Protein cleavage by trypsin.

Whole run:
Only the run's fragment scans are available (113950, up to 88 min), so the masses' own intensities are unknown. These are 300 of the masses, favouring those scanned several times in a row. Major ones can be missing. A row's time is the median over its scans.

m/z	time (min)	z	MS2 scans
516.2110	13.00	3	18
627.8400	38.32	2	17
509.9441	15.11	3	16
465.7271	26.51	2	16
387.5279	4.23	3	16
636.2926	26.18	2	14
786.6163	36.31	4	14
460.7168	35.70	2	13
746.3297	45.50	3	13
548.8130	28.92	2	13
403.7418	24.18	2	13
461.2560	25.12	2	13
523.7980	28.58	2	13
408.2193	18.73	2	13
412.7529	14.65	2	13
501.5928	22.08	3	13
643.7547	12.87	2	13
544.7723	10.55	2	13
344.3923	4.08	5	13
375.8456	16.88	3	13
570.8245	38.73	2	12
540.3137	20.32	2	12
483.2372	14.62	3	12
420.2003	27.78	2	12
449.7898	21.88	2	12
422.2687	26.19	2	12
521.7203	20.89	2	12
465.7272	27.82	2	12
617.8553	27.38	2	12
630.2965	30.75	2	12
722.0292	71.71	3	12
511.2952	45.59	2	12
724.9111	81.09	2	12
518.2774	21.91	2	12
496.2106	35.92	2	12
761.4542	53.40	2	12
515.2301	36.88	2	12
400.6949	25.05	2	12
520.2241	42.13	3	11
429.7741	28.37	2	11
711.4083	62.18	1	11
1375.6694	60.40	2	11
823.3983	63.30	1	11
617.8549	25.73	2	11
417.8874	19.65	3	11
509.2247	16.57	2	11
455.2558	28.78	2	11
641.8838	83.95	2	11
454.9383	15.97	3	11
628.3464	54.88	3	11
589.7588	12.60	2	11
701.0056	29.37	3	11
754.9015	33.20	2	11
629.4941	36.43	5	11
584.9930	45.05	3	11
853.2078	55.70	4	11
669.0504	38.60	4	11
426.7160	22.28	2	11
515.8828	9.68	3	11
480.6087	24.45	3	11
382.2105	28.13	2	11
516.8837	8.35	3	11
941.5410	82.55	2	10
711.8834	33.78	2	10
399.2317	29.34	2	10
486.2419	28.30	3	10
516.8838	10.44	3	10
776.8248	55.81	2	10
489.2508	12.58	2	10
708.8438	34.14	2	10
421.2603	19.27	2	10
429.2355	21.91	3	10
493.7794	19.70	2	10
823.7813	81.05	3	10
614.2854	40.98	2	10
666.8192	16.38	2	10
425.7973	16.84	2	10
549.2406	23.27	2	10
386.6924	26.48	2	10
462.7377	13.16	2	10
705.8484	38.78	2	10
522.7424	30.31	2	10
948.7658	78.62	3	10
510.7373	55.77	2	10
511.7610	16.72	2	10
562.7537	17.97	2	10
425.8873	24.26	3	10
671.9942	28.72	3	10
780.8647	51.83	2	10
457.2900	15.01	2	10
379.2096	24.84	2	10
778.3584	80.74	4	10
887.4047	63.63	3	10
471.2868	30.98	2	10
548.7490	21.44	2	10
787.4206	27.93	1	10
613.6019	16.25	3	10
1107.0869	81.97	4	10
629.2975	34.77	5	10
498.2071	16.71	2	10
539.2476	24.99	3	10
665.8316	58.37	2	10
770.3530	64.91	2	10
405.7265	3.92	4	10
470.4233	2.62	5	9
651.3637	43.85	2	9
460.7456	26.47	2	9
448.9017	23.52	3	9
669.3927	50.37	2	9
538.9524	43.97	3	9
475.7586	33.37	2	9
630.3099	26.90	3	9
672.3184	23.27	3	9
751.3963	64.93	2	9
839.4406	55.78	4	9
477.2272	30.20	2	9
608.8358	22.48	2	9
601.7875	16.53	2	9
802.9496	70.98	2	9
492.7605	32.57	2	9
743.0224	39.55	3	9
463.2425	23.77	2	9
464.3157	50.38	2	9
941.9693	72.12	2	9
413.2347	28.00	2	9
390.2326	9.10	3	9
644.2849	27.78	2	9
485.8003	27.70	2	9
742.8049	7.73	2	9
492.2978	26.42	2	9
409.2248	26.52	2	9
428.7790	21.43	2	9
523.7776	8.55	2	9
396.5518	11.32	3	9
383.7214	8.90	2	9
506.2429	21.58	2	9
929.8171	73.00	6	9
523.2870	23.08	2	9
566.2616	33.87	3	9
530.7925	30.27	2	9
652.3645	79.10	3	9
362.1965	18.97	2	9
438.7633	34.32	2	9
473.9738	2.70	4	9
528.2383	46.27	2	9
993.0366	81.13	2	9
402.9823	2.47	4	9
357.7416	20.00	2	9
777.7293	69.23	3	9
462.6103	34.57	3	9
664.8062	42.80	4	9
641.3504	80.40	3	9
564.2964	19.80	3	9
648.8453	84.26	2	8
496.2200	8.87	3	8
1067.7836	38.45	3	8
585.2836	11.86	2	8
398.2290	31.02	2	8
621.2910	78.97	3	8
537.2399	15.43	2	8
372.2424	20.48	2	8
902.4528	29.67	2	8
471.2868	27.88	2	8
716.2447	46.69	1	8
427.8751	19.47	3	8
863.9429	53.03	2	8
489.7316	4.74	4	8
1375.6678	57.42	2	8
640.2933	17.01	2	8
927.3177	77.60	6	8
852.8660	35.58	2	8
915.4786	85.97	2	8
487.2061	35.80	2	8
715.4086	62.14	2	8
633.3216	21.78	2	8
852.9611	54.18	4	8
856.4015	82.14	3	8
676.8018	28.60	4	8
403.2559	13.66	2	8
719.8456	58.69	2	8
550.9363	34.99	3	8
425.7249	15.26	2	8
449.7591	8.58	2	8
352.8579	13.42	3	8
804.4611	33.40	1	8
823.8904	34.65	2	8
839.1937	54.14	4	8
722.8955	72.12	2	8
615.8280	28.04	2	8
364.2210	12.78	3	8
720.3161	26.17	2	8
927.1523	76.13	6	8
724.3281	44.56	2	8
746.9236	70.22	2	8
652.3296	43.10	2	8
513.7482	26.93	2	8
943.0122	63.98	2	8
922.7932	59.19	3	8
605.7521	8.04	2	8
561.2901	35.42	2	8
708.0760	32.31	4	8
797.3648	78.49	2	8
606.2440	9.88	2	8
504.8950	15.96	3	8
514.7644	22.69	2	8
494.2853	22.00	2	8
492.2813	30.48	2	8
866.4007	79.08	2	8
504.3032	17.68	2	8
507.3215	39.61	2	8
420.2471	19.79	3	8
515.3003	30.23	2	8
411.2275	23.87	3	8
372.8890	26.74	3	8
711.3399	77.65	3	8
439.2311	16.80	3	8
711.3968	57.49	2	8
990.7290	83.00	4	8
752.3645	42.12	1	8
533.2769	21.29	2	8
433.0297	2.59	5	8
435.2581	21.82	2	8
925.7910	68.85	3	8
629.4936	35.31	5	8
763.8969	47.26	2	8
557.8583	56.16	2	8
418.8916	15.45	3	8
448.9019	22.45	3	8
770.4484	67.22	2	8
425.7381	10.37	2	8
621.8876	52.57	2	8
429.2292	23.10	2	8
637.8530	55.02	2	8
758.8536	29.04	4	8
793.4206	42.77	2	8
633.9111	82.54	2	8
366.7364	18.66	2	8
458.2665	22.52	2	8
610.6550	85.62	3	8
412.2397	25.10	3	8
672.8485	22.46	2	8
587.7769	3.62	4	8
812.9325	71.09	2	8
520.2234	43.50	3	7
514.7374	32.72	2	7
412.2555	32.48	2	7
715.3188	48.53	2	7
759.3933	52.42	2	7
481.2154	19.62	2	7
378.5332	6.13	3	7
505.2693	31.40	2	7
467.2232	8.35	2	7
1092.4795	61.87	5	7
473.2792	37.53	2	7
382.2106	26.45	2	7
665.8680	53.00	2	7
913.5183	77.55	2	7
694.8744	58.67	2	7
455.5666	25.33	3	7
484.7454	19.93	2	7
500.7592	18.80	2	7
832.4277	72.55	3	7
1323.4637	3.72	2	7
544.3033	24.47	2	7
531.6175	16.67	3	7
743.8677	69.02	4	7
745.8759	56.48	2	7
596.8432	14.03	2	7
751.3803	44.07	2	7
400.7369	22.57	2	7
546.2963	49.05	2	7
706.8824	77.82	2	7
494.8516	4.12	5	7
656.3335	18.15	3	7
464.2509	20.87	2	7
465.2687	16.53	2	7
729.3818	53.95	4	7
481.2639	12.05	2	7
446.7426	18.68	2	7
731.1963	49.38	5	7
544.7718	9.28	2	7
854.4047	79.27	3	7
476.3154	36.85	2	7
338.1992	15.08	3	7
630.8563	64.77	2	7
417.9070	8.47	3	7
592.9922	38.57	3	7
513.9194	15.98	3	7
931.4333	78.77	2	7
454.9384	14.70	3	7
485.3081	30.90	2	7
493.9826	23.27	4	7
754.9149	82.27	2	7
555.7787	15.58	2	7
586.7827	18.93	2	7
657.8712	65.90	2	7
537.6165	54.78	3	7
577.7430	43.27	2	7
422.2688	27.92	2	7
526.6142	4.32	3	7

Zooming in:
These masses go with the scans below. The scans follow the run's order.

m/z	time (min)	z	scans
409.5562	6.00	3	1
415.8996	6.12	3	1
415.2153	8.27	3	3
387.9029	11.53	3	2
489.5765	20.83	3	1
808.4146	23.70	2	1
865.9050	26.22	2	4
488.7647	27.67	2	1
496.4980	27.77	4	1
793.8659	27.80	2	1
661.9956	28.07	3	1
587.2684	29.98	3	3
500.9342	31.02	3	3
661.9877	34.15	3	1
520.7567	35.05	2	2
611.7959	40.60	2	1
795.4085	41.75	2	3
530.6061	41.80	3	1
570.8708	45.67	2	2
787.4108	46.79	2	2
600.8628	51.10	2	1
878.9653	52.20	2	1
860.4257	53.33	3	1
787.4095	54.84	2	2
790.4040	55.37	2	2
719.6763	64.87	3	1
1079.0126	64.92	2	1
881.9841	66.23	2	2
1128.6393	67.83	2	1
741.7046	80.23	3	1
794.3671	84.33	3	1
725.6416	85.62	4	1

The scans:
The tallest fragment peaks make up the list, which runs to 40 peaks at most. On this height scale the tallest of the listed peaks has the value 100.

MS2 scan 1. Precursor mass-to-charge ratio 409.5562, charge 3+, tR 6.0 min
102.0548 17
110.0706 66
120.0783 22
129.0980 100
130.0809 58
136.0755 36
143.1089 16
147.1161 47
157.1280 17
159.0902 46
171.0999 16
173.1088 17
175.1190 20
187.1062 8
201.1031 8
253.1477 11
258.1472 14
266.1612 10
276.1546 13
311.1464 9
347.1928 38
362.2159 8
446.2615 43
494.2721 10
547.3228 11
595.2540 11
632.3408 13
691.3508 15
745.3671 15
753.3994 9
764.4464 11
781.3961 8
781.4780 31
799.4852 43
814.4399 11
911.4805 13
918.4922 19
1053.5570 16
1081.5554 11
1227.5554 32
Explained peaks: y2 +EK at 276.1546; y3 +A at 347.1928; y4 +V at 446.2615; y5 +W at 632.3408; b2 +KH at 266.1612; b4 +IN[Deamidated] at 494.2721; b6 +TW at 781.3961; y2-H2O at 258.1472; b3-NH3 at 362.2159; a6 at 753.3994; imm. E at 102.0548; imm. H at 110.0706; imm. W at 159.0902
Candidates: {"KHIN[Deamidated]TWVAEK": "high"}

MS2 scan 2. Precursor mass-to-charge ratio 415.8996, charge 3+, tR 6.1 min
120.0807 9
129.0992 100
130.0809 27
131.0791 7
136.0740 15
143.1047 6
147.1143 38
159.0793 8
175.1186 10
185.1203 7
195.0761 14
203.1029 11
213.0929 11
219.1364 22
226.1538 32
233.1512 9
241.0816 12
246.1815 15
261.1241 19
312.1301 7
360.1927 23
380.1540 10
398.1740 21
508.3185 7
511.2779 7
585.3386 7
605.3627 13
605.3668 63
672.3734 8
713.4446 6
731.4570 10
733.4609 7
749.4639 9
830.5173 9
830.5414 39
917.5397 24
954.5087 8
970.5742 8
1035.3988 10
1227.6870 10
Explained peaks: y1 +K at 147.1143; y2 +V at 246.1815; y4 +YV at 508.3185; y5 +P at 605.3668; y6 +K at 733.4609; y7 +P at 830.5173; y8 +S at 917.5397; y9-H2O at 970.5742; b2-NH3 at 241.0816; b4-H2O at 398.1740; internal-PYV at 360.1927; internal-PKPYV at 585.3386; imm. Y at 136.0740
Candidates: {"QEASPKPYVVK": "very high"}

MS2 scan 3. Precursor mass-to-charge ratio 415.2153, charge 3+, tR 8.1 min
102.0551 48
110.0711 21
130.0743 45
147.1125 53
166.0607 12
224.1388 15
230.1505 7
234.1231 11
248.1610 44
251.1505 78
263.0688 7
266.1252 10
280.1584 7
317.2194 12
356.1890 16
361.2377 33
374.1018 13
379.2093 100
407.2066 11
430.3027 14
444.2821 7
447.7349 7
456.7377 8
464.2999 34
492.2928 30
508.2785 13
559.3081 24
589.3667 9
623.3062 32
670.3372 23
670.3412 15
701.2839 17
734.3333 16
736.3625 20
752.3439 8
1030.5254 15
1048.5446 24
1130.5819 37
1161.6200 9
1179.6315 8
Explained peaks: y1 +K at 147.1125; y2 +T at 248.1610; y4 +M[Oxidation]L at 508.2785; y5 +D at 623.3062; y6 +E at 752.3439; b2 +LH at 251.1505; b3 +Q at 379.2093; b4 +L at 492.2928; b6 +ED at 736.3625; y2-H2O at 230.1505; y4-CH4SO at 444.2821; y5-CH4SO at 559.3081; y6-H2O at 734.3333; a4 at 464.2999; internal-DM[Oxidation] at 263.0688; internal-HQ at 266.1252; imm. E at 102.0551; imm. H at 110.0711
Candidates: {"LHQLEDM[Oxidation]LTK": "very high"}

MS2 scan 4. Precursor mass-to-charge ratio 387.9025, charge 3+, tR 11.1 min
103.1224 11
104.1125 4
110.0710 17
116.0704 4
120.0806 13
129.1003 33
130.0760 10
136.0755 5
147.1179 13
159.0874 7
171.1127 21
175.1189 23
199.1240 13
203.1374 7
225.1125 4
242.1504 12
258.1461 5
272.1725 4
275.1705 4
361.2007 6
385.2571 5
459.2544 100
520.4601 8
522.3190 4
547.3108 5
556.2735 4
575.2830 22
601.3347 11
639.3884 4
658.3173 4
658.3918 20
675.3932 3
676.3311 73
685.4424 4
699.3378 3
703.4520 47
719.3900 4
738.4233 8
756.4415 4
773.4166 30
Explained peaks: y1 +R at 175.1189; y2 +P at 272.1725; y3 +I at 385.2571; y4 +H at 522.3190; b6 at 639.3884; imm. H at 110.0710
Candidates: {"NLLGLQHIPR selected as M+1": "low"}

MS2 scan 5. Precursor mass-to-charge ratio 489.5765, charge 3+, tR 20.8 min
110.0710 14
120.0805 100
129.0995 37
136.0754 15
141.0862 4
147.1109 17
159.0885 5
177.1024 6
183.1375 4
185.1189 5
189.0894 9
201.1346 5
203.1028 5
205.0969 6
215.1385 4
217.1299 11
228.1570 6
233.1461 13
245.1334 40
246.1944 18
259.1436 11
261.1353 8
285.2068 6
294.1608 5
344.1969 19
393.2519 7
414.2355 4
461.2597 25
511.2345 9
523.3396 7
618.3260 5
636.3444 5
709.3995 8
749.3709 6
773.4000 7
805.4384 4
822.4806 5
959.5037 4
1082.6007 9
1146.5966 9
Explained peaks: y1 +K at 147.1109; y6 at 636.3444; y7 +H at 773.4000; y10 +PYL at 1146.5966; b2 +FG at 205.0969; y6-H2O at 618.3260; y7-CH4SO at 709.3995; y8-CH4SO at 822.4806; y10-CH4SO at 1082.6007; a2 at 177.1024; imm. H at 110.0710; imm. F at 120.0805; imm. Y at 136.0754
Candidates: {"FGDPYLHSAIAM[Oxidation]K selected as M+1": "moderate"}

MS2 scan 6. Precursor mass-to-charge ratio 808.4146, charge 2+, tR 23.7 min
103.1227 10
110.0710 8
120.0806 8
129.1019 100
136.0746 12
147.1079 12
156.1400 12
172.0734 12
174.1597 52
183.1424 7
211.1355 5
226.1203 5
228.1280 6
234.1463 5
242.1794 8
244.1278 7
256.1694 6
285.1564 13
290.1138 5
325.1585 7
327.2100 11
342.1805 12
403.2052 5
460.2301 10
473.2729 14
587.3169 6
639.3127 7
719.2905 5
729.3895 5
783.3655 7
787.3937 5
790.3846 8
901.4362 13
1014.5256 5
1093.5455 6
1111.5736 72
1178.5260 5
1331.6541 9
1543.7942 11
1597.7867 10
Explained peaks: y2 +SK at 234.1463; y5 +PAA at 473.2729; y6 +N at 587.3169; y8 +EA at 787.3937; y9 +N at 901.4362; y10 +I at 1014.5256; y11 +P at 1111.5736; y13 +GY at 1331.6541; b2 +NG at 172.0734; b3 +L at 285.1564; b4 +G at 342.1805; y1-H2O at 129.1019; y11-H2O at 1093.5455; internal-PINEAN at 639.3127; imm. Y at 136.0746
Candidates: {"NGLGYPINEANPAASK": "high"}

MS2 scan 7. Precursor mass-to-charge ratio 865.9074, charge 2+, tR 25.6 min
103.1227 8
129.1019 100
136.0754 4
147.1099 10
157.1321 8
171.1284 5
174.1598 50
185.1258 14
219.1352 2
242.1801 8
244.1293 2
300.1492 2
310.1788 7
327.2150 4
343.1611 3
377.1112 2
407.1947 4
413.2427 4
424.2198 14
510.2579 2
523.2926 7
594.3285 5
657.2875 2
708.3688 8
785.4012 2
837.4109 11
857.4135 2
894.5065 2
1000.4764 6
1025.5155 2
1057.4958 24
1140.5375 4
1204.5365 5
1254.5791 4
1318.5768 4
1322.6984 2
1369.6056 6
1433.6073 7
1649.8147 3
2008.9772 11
Explained peaks: y1 +K at 147.1099; y2 +Y at 310.1788; y3 +N at 424.2198; y4 +V at 523.2926; y5 +A at 594.3285; y6 +N at 708.3688; y7 +E at 837.4109; y8 +Y at 1000.4764; y9 +G at 1057.4958; y10 +M[Oxidation] at 1204.5365; y11 +N at 1318.5768; y12 +D at 1433.6073; b2 +LA at 185.1258; b4 +ID at 413.2427; y1-H2O at 129.1019; y3-NH3 at 407.1947; y10-CH4SO at 1140.5375; y11-CH4SO at 1254.5791; y12-CH4SO at 1369.6056; b5-NH3 at 510.2579; b6-NH3 at 657.2875; a2 at 157.1321; internal-IDN at 343.1611; internal-DNM[Oxidation] at 377.1112; imm. Y at 136.0754
Candidates: {"LAIDNM[Oxidation]GYENAVNYK": "very high"}

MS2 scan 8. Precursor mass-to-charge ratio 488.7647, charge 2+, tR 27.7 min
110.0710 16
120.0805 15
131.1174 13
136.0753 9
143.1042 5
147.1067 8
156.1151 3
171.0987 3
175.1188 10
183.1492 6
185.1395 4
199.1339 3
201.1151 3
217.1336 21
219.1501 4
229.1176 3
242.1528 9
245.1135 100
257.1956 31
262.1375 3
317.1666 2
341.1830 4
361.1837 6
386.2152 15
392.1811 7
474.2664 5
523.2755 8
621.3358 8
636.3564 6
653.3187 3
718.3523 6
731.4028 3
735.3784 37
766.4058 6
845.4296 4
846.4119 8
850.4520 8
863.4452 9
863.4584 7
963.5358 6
Explained peaks: y1 +R at 175.1188; y3 +DA at 361.1837; y4 +L at 474.2664; y5 +F at 621.3358; y6 +N at 735.3784; y7 +Q at 863.4452; b2 +LQ at 242.1528; y6-NH3 at 718.3523; y7-H2O at 845.4296; y7-NH3 at 846.4119; imm. F at 120.0805
Candidates: {"LQNFLDAR": "very high"}

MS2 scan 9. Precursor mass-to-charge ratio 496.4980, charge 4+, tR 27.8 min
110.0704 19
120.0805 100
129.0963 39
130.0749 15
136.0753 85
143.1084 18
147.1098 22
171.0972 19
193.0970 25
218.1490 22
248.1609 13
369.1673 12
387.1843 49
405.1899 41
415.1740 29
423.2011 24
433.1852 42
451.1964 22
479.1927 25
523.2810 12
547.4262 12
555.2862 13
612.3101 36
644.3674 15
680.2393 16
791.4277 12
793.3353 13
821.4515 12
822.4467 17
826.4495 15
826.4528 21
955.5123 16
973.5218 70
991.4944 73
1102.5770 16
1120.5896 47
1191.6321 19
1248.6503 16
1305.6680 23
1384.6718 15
Explained peaks: y2 +TK at 248.1609; y7 at 826.4528; y8 +F at 973.5218; y9 +F at 1120.5896; y10 +A at 1191.6321; y11 +G at 1248.6503; y12 +G at 1305.6680; y8-H2O at 955.5123; y9-H2O at 1102.5770; internal-GAFF at 423.2011; imm. H at 110.0704; imm. F at 120.0805; imm. Y at 136.0753
Candidates: {"LGYETNGGAFFLDRGHTK": "high"}

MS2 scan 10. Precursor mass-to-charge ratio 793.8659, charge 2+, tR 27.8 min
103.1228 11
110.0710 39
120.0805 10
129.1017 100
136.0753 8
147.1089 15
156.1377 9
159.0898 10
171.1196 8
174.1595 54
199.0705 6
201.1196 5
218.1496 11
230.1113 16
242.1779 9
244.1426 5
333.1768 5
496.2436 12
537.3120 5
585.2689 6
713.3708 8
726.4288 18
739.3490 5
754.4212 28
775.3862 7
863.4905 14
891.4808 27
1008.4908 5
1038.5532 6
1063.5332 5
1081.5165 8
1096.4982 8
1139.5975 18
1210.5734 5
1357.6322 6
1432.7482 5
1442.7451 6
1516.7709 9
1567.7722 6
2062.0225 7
Explained peaks: y5 at 537.3120; y10 at 1081.5165; y11 +E at 1210.5734; y12 +F at 1357.6322; b2 +TQ at 230.1113; y1-H2O at 129.1017; imm. F at 120.0805
Candidates: {"TQFEN[Deamidated]SNEVGVFSK": "low", "TQFENSN[Deamidated]EVGVFSK": "very low"}
The fragments leave the site open.

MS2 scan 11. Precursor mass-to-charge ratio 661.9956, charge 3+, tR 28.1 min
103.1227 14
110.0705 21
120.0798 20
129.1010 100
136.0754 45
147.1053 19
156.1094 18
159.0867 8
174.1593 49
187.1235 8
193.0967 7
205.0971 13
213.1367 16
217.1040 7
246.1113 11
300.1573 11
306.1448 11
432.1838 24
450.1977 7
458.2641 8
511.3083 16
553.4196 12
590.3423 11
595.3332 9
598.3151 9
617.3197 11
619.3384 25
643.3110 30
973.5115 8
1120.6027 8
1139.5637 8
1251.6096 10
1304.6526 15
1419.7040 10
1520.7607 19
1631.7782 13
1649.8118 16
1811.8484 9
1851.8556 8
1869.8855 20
Explained peaks: y8 at 973.5115; y9 +F at 1120.6027; y13 at 1419.7040; y14 +T at 1520.7607; y15 +E at 1649.8118; y17 +GY at 1869.8855; y1-H2O at 129.1010; y15-H2O at 1631.7782; y17-H2O at 1851.8556; imm. H at 110.0705; imm. F at 120.0798; imm. Y at 136.0754
Candidates: {"LGYETNGGAFFLDRGHTK selected as M+1": "moderate"}

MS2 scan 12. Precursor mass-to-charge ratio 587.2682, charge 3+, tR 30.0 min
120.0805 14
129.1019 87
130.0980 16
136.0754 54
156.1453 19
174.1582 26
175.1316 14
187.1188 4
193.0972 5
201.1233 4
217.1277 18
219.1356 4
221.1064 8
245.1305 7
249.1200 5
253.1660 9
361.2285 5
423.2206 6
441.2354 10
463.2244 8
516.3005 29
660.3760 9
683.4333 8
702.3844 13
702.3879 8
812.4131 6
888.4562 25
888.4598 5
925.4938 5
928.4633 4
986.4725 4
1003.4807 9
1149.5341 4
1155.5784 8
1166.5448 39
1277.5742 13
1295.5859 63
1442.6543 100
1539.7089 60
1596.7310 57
Explained peaks: y5 at 702.3879; y7 +AD at 888.4562; y8 +D at 1003.4807; y9 +Y at 1166.5448; y10 +E at 1295.5859; y11 +F at 1442.6543; y12 +P at 1539.7089; y13 +G at 1596.7310; y10-H2O at 1277.5742; a2 at 193.0972; internal-PF at 245.1305; imm. F at 120.0805; imm. Y at 136.0754
Candidates: {"YGPFEYDADEELRR": "very high"}

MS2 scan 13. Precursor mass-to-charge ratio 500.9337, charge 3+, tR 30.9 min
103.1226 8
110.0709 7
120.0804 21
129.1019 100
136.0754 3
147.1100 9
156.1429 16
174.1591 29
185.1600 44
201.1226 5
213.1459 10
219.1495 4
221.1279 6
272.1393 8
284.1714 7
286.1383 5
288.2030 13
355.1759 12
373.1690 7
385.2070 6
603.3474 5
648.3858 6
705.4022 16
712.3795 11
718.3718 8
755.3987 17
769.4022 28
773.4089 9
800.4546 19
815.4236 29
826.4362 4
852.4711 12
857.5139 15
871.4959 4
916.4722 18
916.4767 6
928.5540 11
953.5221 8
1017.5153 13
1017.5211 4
Explained peaks: y1 +K at 147.1100; y2 +H at 284.1714; y6 at 712.3795; y7 +G at 769.4022; y8 +F at 916.4722; y9 +T at 1017.5211; b4 at 385.2070; y1-H2O at 129.1019; y6-CH4SO at 648.3858; y7-CH4SO at 705.4022; y8-CH4SO at 852.4711; y9-CH4SO at 953.5221; imm. H at 110.0709; imm. F at 120.0804
Candidates: {"VIGDVTFGPM[Oxidation]LAHK": "very high"}

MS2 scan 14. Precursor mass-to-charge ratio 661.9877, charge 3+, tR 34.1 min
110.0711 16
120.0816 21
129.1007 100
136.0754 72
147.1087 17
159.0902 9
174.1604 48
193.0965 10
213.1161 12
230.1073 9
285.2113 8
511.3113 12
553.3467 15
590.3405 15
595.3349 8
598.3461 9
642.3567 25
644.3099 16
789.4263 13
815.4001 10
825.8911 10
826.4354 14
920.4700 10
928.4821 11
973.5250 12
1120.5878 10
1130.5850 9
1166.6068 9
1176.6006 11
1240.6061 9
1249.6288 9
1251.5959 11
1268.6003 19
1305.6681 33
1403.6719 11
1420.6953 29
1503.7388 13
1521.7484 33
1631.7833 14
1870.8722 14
Relative to scan 9, this peptide measures about 0.98 Da heavier. Recurring here: scan 9's y8, y9 and y12.
Explained peaks: y5 at 598.3461; y8 +FLD at 973.5250; y9 +F at 1120.5878; y12 +GGA at 1305.6681; y13 +N[Deamidated] at 1420.6953; y14 +T at 1521.7484; y15(2+) +E at 825.8911; y17 +GY at 1870.8722; y1-H2O at 129.1007; y13-NH3 at 1403.6719; y14-H2O at 1503.7388; imm. H at 110.0711; imm. F at 120.0816; imm. Y at 136.0754
Candidates: {"LGYETN[Deamidated]GGAFFLDRGHTK": "high"}

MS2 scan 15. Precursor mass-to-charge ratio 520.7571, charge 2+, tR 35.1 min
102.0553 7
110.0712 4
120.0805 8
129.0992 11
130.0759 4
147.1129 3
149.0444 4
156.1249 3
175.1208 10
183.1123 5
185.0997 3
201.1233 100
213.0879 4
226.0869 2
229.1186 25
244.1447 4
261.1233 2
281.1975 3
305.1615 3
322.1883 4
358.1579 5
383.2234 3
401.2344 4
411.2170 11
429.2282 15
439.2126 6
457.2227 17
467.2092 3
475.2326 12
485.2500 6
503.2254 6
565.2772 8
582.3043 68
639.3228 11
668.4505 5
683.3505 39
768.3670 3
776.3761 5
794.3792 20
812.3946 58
Explained peaks: y1 +R at 175.1208; y2 +F at 322.1883; y3 +Y at 485.2500; y4 +P at 582.3043; y5 +T at 683.3505; y6 +E at 812.3946; b2 +DL at 229.1186; b3 +E at 358.1579; y2-NH3 at 305.1615; y4-NH3 at 565.2772; y6-H2O at 794.3792; a2 at 201.1233; internal-PY at 261.1233; imm. E at 102.0553; imm. F at 120.0805
Candidates: {"DLETPYFR": "very high"}

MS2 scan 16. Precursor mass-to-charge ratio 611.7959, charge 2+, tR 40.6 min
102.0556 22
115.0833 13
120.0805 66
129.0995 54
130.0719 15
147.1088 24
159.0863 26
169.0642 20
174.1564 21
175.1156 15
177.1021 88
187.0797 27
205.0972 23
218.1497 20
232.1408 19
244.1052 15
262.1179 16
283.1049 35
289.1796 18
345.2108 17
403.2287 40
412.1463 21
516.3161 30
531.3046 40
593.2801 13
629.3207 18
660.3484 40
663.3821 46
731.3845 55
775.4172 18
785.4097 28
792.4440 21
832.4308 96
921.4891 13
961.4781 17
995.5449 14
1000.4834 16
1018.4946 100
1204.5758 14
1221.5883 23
Explained peaks: y2 +GR at 232.1408; y4 +WL at 531.3046; y5 +E at 660.3484; y6 +A at 731.3845; y7 +T at 832.4308; y8 +E at 961.4781; y9 +G at 1018.4946; b2 +GF at 205.0972; b3 +G at 262.1179; y9-H2O at 1000.4834; b3-H2O at 244.1052; a2 at 177.1021; imm. E at 102.0556; imm. F at 120.0805
Candidates: {"GFGETAEWLGR": "very high"}

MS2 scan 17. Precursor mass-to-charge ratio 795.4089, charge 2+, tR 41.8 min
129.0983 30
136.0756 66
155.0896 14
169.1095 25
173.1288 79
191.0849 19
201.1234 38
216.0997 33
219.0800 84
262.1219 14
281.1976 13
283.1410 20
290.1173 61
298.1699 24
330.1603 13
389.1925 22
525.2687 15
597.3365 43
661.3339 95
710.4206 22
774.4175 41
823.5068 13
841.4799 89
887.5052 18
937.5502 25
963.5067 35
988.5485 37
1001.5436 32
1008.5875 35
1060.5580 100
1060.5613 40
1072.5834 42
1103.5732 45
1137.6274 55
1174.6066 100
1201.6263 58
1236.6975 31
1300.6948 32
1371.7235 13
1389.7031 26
Explained peaks: y5 at 661.3339; y6 +L at 774.4175; y7 +L at 887.5052; y8 +N at 1001.5436; y9 +A at 1072.5834; y10 +E at 1201.6263; y11 +V at 1300.6948; y12 +A at 1371.7235; b2 +M[Oxidation]A at 219.0800; b3 +A at 290.1173; y5-CH4SO at 597.3365; y6-CH4SO at 710.4206; y7-CH4SO at 823.5068; y8-CH4SO at 937.5502; y9-CH4SO at 1008.5875; y10-CH4SO at 1137.6274; y11-CH4SO at 1236.6975; b6-CH4SO at 525.2687; a2 at 191.0849; a3 at 262.1219
Candidates: {"M[Oxidation]AAVEANLLPEM[Oxidation]LR": "very high"}

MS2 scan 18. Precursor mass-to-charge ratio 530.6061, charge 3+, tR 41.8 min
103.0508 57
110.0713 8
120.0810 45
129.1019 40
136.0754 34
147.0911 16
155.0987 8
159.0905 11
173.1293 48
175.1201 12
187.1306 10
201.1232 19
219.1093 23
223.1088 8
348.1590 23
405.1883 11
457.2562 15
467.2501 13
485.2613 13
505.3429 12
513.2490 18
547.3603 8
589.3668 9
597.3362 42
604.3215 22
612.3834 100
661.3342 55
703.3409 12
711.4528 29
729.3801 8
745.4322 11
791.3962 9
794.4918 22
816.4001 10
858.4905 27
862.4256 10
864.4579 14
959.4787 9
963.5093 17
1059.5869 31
Explained peaks: y1 +R at 175.1201; y5 at 661.3342; b8 at 816.4001; y5-CH4SO at 597.3362
Candidates: {"M[Oxidation]AAVEANLLPEM[Oxidation]LR": "low"}

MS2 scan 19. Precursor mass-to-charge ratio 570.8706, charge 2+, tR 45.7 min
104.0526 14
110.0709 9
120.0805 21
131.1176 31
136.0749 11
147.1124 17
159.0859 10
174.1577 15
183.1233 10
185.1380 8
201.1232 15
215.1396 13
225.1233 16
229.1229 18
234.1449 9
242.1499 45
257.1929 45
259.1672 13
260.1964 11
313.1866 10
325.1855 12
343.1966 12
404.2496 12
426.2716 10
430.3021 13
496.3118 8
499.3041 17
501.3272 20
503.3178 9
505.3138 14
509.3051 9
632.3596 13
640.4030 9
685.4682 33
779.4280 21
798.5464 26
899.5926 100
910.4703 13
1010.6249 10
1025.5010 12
Explained peaks: y1 +K at 147.1124; y2 +I at 260.1964; y4 +GI at 430.3021; y7 +IAA at 685.4682; y8 +L at 798.5464; y9 +T at 899.5926; b2 +IQ at 242.1499; b3 +T at 343.1966; b6 +LIA at 640.4030; y10-NH3 at 1010.6249; b2-NH3 at 225.1233; b3-H2O at 325.1855; internal-TL at 215.1396; internal-IAAG at 313.1866
Candidates: {"IQTLIAAGIIK": "very high"}

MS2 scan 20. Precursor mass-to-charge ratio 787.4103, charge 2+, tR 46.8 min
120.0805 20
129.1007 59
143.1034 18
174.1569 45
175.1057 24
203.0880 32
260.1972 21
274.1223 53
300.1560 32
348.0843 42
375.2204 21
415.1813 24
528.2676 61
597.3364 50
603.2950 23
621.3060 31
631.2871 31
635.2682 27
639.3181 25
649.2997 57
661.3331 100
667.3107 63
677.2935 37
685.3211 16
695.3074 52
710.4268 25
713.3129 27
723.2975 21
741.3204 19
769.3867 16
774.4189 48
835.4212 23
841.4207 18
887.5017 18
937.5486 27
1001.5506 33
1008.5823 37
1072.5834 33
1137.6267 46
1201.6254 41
Against scan 17, this peptide measures about 16.00 Da lighter. Shared peaks include scan 17's y5, y6, y7, y8, y9 and y10. Moved by the same mass: that scan's b2 to 203.0880, b3 to 274.1223.
Explained peaks: y5 at 661.3331; y6 +L at 774.4189; y7 +L at 887.5017; y8 +N at 1001.5506; y9 +A at 1072.5834; y10 +E at 1201.6254; b2 +MA at 203.0880; b3 +A at 274.1223; y5-CH4SO at 597.3364; y8-CH4SO at 937.5486; y9-CH4SO at 1008.5823; y10-CH4SO at 1137.6267; internal-AVE at 300.1560
Candidates: {"MAAVEANLLPEM[Oxidation]LR": "very high"}

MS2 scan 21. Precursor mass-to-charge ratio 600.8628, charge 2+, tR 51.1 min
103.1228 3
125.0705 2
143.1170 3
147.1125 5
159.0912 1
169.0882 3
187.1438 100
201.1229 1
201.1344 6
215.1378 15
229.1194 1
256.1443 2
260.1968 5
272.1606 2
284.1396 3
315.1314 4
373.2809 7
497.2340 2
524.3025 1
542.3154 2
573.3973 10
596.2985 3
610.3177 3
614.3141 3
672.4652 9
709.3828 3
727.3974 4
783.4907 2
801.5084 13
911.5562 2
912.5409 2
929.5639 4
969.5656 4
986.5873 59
Explained peaks: y1 +K at 147.1125; y2 +L at 260.1968; y3 +L at 373.2809; y5 +SI at 573.3973; y6 +V at 672.4652; y7 +E at 801.5084; y8 +Q at 929.5639; y9 +G at 986.5873; b2 +TI at 215.1378; b3 +G at 272.1606; y7-H2O at 783.4907; y8-H2O at 911.5562; y8-NH3 at 912.5409; y9-NH3 at 969.5656; b6-H2O at 610.3177; a2 at 187.1438; internal-SI at 201.1229; internal-EV at 229.1194; internal-GQE at 315.1314
Candidates: {"TIGQEVSILLK": "very high"}

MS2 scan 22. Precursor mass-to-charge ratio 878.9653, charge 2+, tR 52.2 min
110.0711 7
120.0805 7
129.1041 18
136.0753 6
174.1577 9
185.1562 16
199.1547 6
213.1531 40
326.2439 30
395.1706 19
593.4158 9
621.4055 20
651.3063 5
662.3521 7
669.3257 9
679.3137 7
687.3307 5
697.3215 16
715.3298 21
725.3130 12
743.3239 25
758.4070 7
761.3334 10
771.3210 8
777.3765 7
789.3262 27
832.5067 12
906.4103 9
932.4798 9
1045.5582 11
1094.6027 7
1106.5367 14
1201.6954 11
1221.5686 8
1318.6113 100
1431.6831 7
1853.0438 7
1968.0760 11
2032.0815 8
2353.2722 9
Explained peaks: y6 at 662.3521; y7 +D at 777.3765; y8 +E at 906.4103; y10 +SI at 1106.5367; y11 +D at 1221.5686; y12 +P at 1318.6113; y13 +L at 1431.6831; b3 +VIL at 326.2439; y12-NH3(2+) at 651.3063
Candidates: {"VILLPDSIEDESTGLR": "high"}

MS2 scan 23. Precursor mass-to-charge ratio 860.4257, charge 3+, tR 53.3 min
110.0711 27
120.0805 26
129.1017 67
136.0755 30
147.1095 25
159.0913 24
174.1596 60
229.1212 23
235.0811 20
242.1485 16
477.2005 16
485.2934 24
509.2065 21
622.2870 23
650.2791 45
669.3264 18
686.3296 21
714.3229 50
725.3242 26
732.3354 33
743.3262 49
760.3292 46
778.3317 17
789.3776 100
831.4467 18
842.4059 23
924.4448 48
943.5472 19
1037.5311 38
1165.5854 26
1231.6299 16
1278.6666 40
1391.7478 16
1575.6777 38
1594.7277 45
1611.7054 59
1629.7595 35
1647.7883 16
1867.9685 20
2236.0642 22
Explained peaks: y8 at 924.4448; y9 +I at 1037.5311; y10 +Q at 1165.5854; y11 +L at 1278.6666; y12 +I at 1391.7478; y16 at 1867.9685; y1-H2O at 129.1017; imm. H at 110.0711; imm. Y at 136.0755
Candidates: {"M[Oxidation]SNQYAPEHLILQISNAQDYVK selected as M+1": "low", "MSNQYAP[Oxidation]EHLILQISNAQDYVK selected as M+1": "very low"}
The fragments leave the site open.

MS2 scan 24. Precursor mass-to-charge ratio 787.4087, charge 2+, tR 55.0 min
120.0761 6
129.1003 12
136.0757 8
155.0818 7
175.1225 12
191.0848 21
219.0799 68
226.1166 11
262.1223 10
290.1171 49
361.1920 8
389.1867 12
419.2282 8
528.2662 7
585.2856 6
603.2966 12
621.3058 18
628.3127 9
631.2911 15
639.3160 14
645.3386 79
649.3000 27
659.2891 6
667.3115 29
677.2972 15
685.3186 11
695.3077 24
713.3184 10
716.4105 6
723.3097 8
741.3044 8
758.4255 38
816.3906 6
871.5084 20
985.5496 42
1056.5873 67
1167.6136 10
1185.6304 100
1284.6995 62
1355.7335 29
Compared with scan 17, this peptide measures about 16.00 Da lighter. The peaks in common include scan 17's b2 and b3. Moved by the same mass: that scan's y5 to 645.3386, y6 to 758.4255, y7 to 871.5084, y8 to 985.5496, y9 to 1056.5873.
Explained peaks: y5 at 645.3386; y6 +L at 758.4255; y7 +L at 871.5084; y8 +N at 985.5496; y9 +A at 1056.5873; y10 +E at 1185.6304; y11 +V at 1284.6995; y12 +A at 1355.7335; b2 +M[Oxidation]A at 219.0799; b3 +A at 290.1171; b4 +V at 389.1867; b8 at 816.3906; y5-NH3 at 628.3127; y10-H2O at 1167.6136; b2-CH4SO at 155.0818; b3-CH4SO at 226.1166; a2 at 191.0848; a3 at 262.1223; a4 at 361.1920
Candidates: {"M[Oxidation]AAVEANLLPEMLR": "very high"}

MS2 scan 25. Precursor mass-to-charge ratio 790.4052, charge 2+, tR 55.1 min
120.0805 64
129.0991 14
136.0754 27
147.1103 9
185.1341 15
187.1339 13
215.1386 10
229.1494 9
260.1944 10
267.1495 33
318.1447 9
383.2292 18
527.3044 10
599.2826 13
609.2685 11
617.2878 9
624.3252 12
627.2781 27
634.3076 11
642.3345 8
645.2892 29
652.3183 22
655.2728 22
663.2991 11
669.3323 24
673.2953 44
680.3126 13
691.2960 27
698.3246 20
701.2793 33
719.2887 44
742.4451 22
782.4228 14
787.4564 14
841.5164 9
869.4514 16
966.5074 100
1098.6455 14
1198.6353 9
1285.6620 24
Explained peaks: no ion series assigned
Candidates: not identified

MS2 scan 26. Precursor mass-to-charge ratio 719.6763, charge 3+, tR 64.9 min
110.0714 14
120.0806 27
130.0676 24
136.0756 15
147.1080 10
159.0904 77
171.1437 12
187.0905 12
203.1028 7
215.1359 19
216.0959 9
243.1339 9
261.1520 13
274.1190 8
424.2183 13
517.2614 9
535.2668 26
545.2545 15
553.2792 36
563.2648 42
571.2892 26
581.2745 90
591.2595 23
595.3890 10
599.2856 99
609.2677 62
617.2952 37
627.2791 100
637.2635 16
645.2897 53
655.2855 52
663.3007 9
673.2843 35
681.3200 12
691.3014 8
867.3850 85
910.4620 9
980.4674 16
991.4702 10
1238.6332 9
Explained peaks: y2 +NK at 261.1520; y3 +Y at 424.2183; y5 +EQ at 681.3200; y7 +GE at 867.3850; y8 +I at 980.4674; b2 +EL at 243.1339; b9 at 991.4702; a2 at 215.1359; imm. F at 120.0806; imm. Y at 136.0756; imm. W at 159.0904
Candidates: {"ELASQSFIDWIGEEQYNK": "high"}

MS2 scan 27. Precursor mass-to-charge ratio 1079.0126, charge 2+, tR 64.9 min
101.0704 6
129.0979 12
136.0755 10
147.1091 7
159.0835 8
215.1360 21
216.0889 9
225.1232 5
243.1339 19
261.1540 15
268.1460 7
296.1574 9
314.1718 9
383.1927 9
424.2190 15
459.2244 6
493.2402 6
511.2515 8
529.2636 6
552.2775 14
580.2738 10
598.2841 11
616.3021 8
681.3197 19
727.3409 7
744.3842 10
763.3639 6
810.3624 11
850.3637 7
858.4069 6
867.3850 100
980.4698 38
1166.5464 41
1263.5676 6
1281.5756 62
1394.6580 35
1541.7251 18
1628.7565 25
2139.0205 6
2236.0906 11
Same neutral mass as scan 26, in a different charge state and at about the same time. The peaks in common include scan 26's b2, y2, y3, y5, y7 and y8.
Explained peaks: y2 +NK at 261.1540; y3 +Y at 424.2190; y4 +Q at 552.2775; y5 +E at 681.3197; y6 +E at 810.3624; y7 +G at 867.3850; y8 +I at 980.4698; y9 +W at 1166.5464; y10 +D at 1281.5756; y11 +I at 1394.6580; y12 +F at 1541.7251; y13 +S at 1628.7565; b2 +EL at 243.1339; b3 +A at 314.1718; b5 +SQ at 529.2636; b7 +SF at 763.3639; y7-NH3 at 850.3637; y10-H2O at 1263.5676; b2-H2O at 225.1232; b3-H2O at 296.1574; b4-H2O at 383.1927; b5-H2O at 511.2515; b6-H2O at 598.2841; a2 at 215.1360; imm. Q at 101.0704; imm. Y at 136.0755
Candidates: {"ELASQSFIDWIGEEQYNK": "very high"}

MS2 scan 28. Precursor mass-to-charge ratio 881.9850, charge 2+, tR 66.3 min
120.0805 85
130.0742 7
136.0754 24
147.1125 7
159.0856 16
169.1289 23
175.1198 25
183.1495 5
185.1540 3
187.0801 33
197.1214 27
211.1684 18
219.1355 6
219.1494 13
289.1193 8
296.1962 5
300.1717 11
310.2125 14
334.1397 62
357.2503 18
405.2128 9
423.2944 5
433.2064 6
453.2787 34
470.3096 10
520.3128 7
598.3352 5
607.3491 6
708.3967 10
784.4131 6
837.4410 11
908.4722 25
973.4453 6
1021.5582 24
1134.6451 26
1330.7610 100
Explained peaks: y1 +K at 147.1125; y3 +PI at 357.2503; y4 +Y at 520.3128; y5 +S at 607.3491; y6 +T at 708.3967; y7 +E at 837.4410; y8 +A at 908.4722; y9 +L at 1021.5582; y10 +L at 1134.6451; y12 +PV at 1330.7610; b3 +GEF at 334.1397; b4 +V at 433.2064; a4 at 405.2128; internal-VPV at 296.1962; internal-PVL at 310.2125; internal-PVLL at 423.2944; imm. F at 120.0805; imm. Y at 136.0754
Candidates: {"GEFVPVLLAETSYPIK": "very high"}

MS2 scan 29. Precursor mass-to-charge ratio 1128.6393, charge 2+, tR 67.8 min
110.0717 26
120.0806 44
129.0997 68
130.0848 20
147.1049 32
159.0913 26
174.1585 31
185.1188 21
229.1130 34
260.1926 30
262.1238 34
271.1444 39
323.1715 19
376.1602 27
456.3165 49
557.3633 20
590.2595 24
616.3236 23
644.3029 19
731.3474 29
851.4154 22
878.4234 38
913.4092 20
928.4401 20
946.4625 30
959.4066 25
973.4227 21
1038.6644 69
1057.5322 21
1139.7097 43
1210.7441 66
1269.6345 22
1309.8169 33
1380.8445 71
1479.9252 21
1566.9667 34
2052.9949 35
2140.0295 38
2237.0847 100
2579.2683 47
Explained peaks: y4 at 456.3165; y5 +T at 557.3633; y10 at 1038.6644; y11 +T at 1139.7097; y12 +A at 1210.7441; y13 +V at 1309.8169; y14 +A at 1380.8445; y15 +V at 1479.9252; y16 +S at 1566.9667; b2 +FN at 262.1238; b3 +N at 376.1602; b5 +VD at 590.2595; b9 at 946.4625; y1-NH3 at 130.0848; b9-H2O at 928.4401; imm. F at 120.0806
Candidates: {"FNNVDVSVAVATPTGLLTPIVK selected as M+1": "very high"}

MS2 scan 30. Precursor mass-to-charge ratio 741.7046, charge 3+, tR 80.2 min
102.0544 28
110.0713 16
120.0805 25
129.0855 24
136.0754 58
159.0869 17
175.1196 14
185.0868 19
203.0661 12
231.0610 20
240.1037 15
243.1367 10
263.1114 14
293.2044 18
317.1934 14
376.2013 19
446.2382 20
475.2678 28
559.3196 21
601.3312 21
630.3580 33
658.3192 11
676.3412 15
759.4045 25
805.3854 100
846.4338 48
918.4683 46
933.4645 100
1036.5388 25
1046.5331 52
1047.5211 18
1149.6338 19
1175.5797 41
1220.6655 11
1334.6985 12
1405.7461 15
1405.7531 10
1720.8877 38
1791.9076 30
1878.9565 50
Explained peaks: y8 at 1036.5388; y9 +I at 1149.6338; y10 +A at 1220.6655; y11 +N at 1334.6985; y12 +A at 1405.7461; y15 +SDL at 1720.8877; y17 +SA at 1878.9565; b2 +DD at 231.0610; a2 at 203.0661; imm. E at 102.0544; imm. Y at 136.0754
Candidates: {"DDLSASDLANAINEIRDYVK selected as M+1": "high"}

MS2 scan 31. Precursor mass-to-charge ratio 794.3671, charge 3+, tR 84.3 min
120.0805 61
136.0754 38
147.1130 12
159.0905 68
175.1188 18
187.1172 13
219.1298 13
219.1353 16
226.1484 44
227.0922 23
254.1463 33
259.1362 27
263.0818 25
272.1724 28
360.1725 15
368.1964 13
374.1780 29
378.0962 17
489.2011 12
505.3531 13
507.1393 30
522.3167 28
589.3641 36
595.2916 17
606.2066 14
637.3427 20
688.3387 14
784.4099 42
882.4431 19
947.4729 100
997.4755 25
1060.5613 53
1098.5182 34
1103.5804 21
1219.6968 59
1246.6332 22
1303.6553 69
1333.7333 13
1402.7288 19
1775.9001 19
Explained peaks: y1 +R at 175.1188; y2 +P at 272.1724; y4 +LH at 522.3167; y5 +D at 637.3427; y6 +F at 784.4099; y7 +Y at 947.4729; y8 +I at 1060.5613; y9 +W at 1246.6332; y10 +G at 1303.6553; y11 +V at 1402.7288; y14 +PEF at 1775.9001; b3 +M[Oxidation]DD at 378.0962; b4 +E at 507.1393; b5 +V at 606.2066; imm. F at 120.0805; imm. Y at 136.0754; imm. W at 159.0905
Candidates: {"M[Oxidation]DDEVPEFVGWIYFDLHPR": "very high"}

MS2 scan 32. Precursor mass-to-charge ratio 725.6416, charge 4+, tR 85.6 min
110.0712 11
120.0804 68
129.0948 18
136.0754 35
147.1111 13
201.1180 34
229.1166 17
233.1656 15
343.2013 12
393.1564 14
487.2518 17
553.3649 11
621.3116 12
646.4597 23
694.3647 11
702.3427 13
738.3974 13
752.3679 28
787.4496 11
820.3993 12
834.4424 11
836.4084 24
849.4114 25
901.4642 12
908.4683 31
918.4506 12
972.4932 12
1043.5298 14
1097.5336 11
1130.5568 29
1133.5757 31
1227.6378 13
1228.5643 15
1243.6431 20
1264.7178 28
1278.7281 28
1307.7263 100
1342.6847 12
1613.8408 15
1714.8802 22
Explained peaks: y6 at 738.3974; y7 +Y at 901.4642; y8 +A at 972.4932; y9 +A at 1043.5298; y10 +S at 1130.5568; y11 +L at 1243.6431; y12 +V at 1342.6847; y15 +GDV at 1613.8408; y16 +T at 1714.8802; b2 +DI at 229.1166; y16-NH3(2+) at 849.4114; internal-ITQ at 343.2013; imm. H at 110.0712; imm. Y at 136.0754
Candidates: {"DIITQIISSTITGDVVLSAAYSHELPR": "high"}

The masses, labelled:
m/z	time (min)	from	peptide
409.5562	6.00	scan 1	KHIN[Deamidated]TWVAEK
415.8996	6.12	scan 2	QEASPKPYVVK
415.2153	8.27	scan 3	LHQLEDM[Oxidation]LTK
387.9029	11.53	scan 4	NLLGLQHIPR selected as M+1 (uncertain)
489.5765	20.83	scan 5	FGDPYLHSAIAM[Oxidation]K selected as M+1 (uncertain)
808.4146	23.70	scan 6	NGLGYPINEANPAASK
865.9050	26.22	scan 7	LAIDNM[Oxidation]GYENAVNYK
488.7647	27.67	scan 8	LQNFLDAR
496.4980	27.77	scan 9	LGYETNGGAFFLDRGHTK
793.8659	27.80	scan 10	TQFEN[Deamidated]SNEVGVFSK (only a guess)
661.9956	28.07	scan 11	LGYETNGGAFFLDRGHTK selected as M+1 (uncertain)
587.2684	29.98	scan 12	YGPFEYDADEELRR
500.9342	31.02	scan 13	VIGDVTFGPM[Oxidation]LAHK
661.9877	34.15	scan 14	LGYETN[Deamidated]GGAFFLDRGHTK
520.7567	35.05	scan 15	DLETPYFR
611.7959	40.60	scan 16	GFGETAEWLGR
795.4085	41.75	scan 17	M[Oxidation]AAVEANLLPEM[Oxidation]LR
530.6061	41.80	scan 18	M[Oxidation]AAVEANLLPEM[Oxidation]LR (uncertain)
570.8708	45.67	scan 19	IQTLIAAGIIK
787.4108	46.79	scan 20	MAAVEANLLPEM[Oxidation]LR
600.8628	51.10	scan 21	TIGQEVSILLK
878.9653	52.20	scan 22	VILLPDSIEDESTGLR
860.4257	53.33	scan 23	M[Oxidation]SNQYAPEHLILQISNAQDYVK selected as M+1 (site uncertain)
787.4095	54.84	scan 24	M[Oxidation]AAVEANLLPEMLR
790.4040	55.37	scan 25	unknown
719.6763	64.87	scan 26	ELASQSFIDWIGEEQYNK
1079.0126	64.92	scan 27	ELASQSFIDWIGEEQYNK
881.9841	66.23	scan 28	GEFVPVLLAETSYPIK
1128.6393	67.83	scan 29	FNNVDVSVAVATPTGLLTPIVK selected as M+1
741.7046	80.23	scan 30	DDLSASDLANAINEIRDYVK selected as M+1
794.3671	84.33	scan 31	M[Oxidation]DDEVPEFVGWIYFDLHPR
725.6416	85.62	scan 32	DIITQIISSTITGDVVLSAAYSHELPR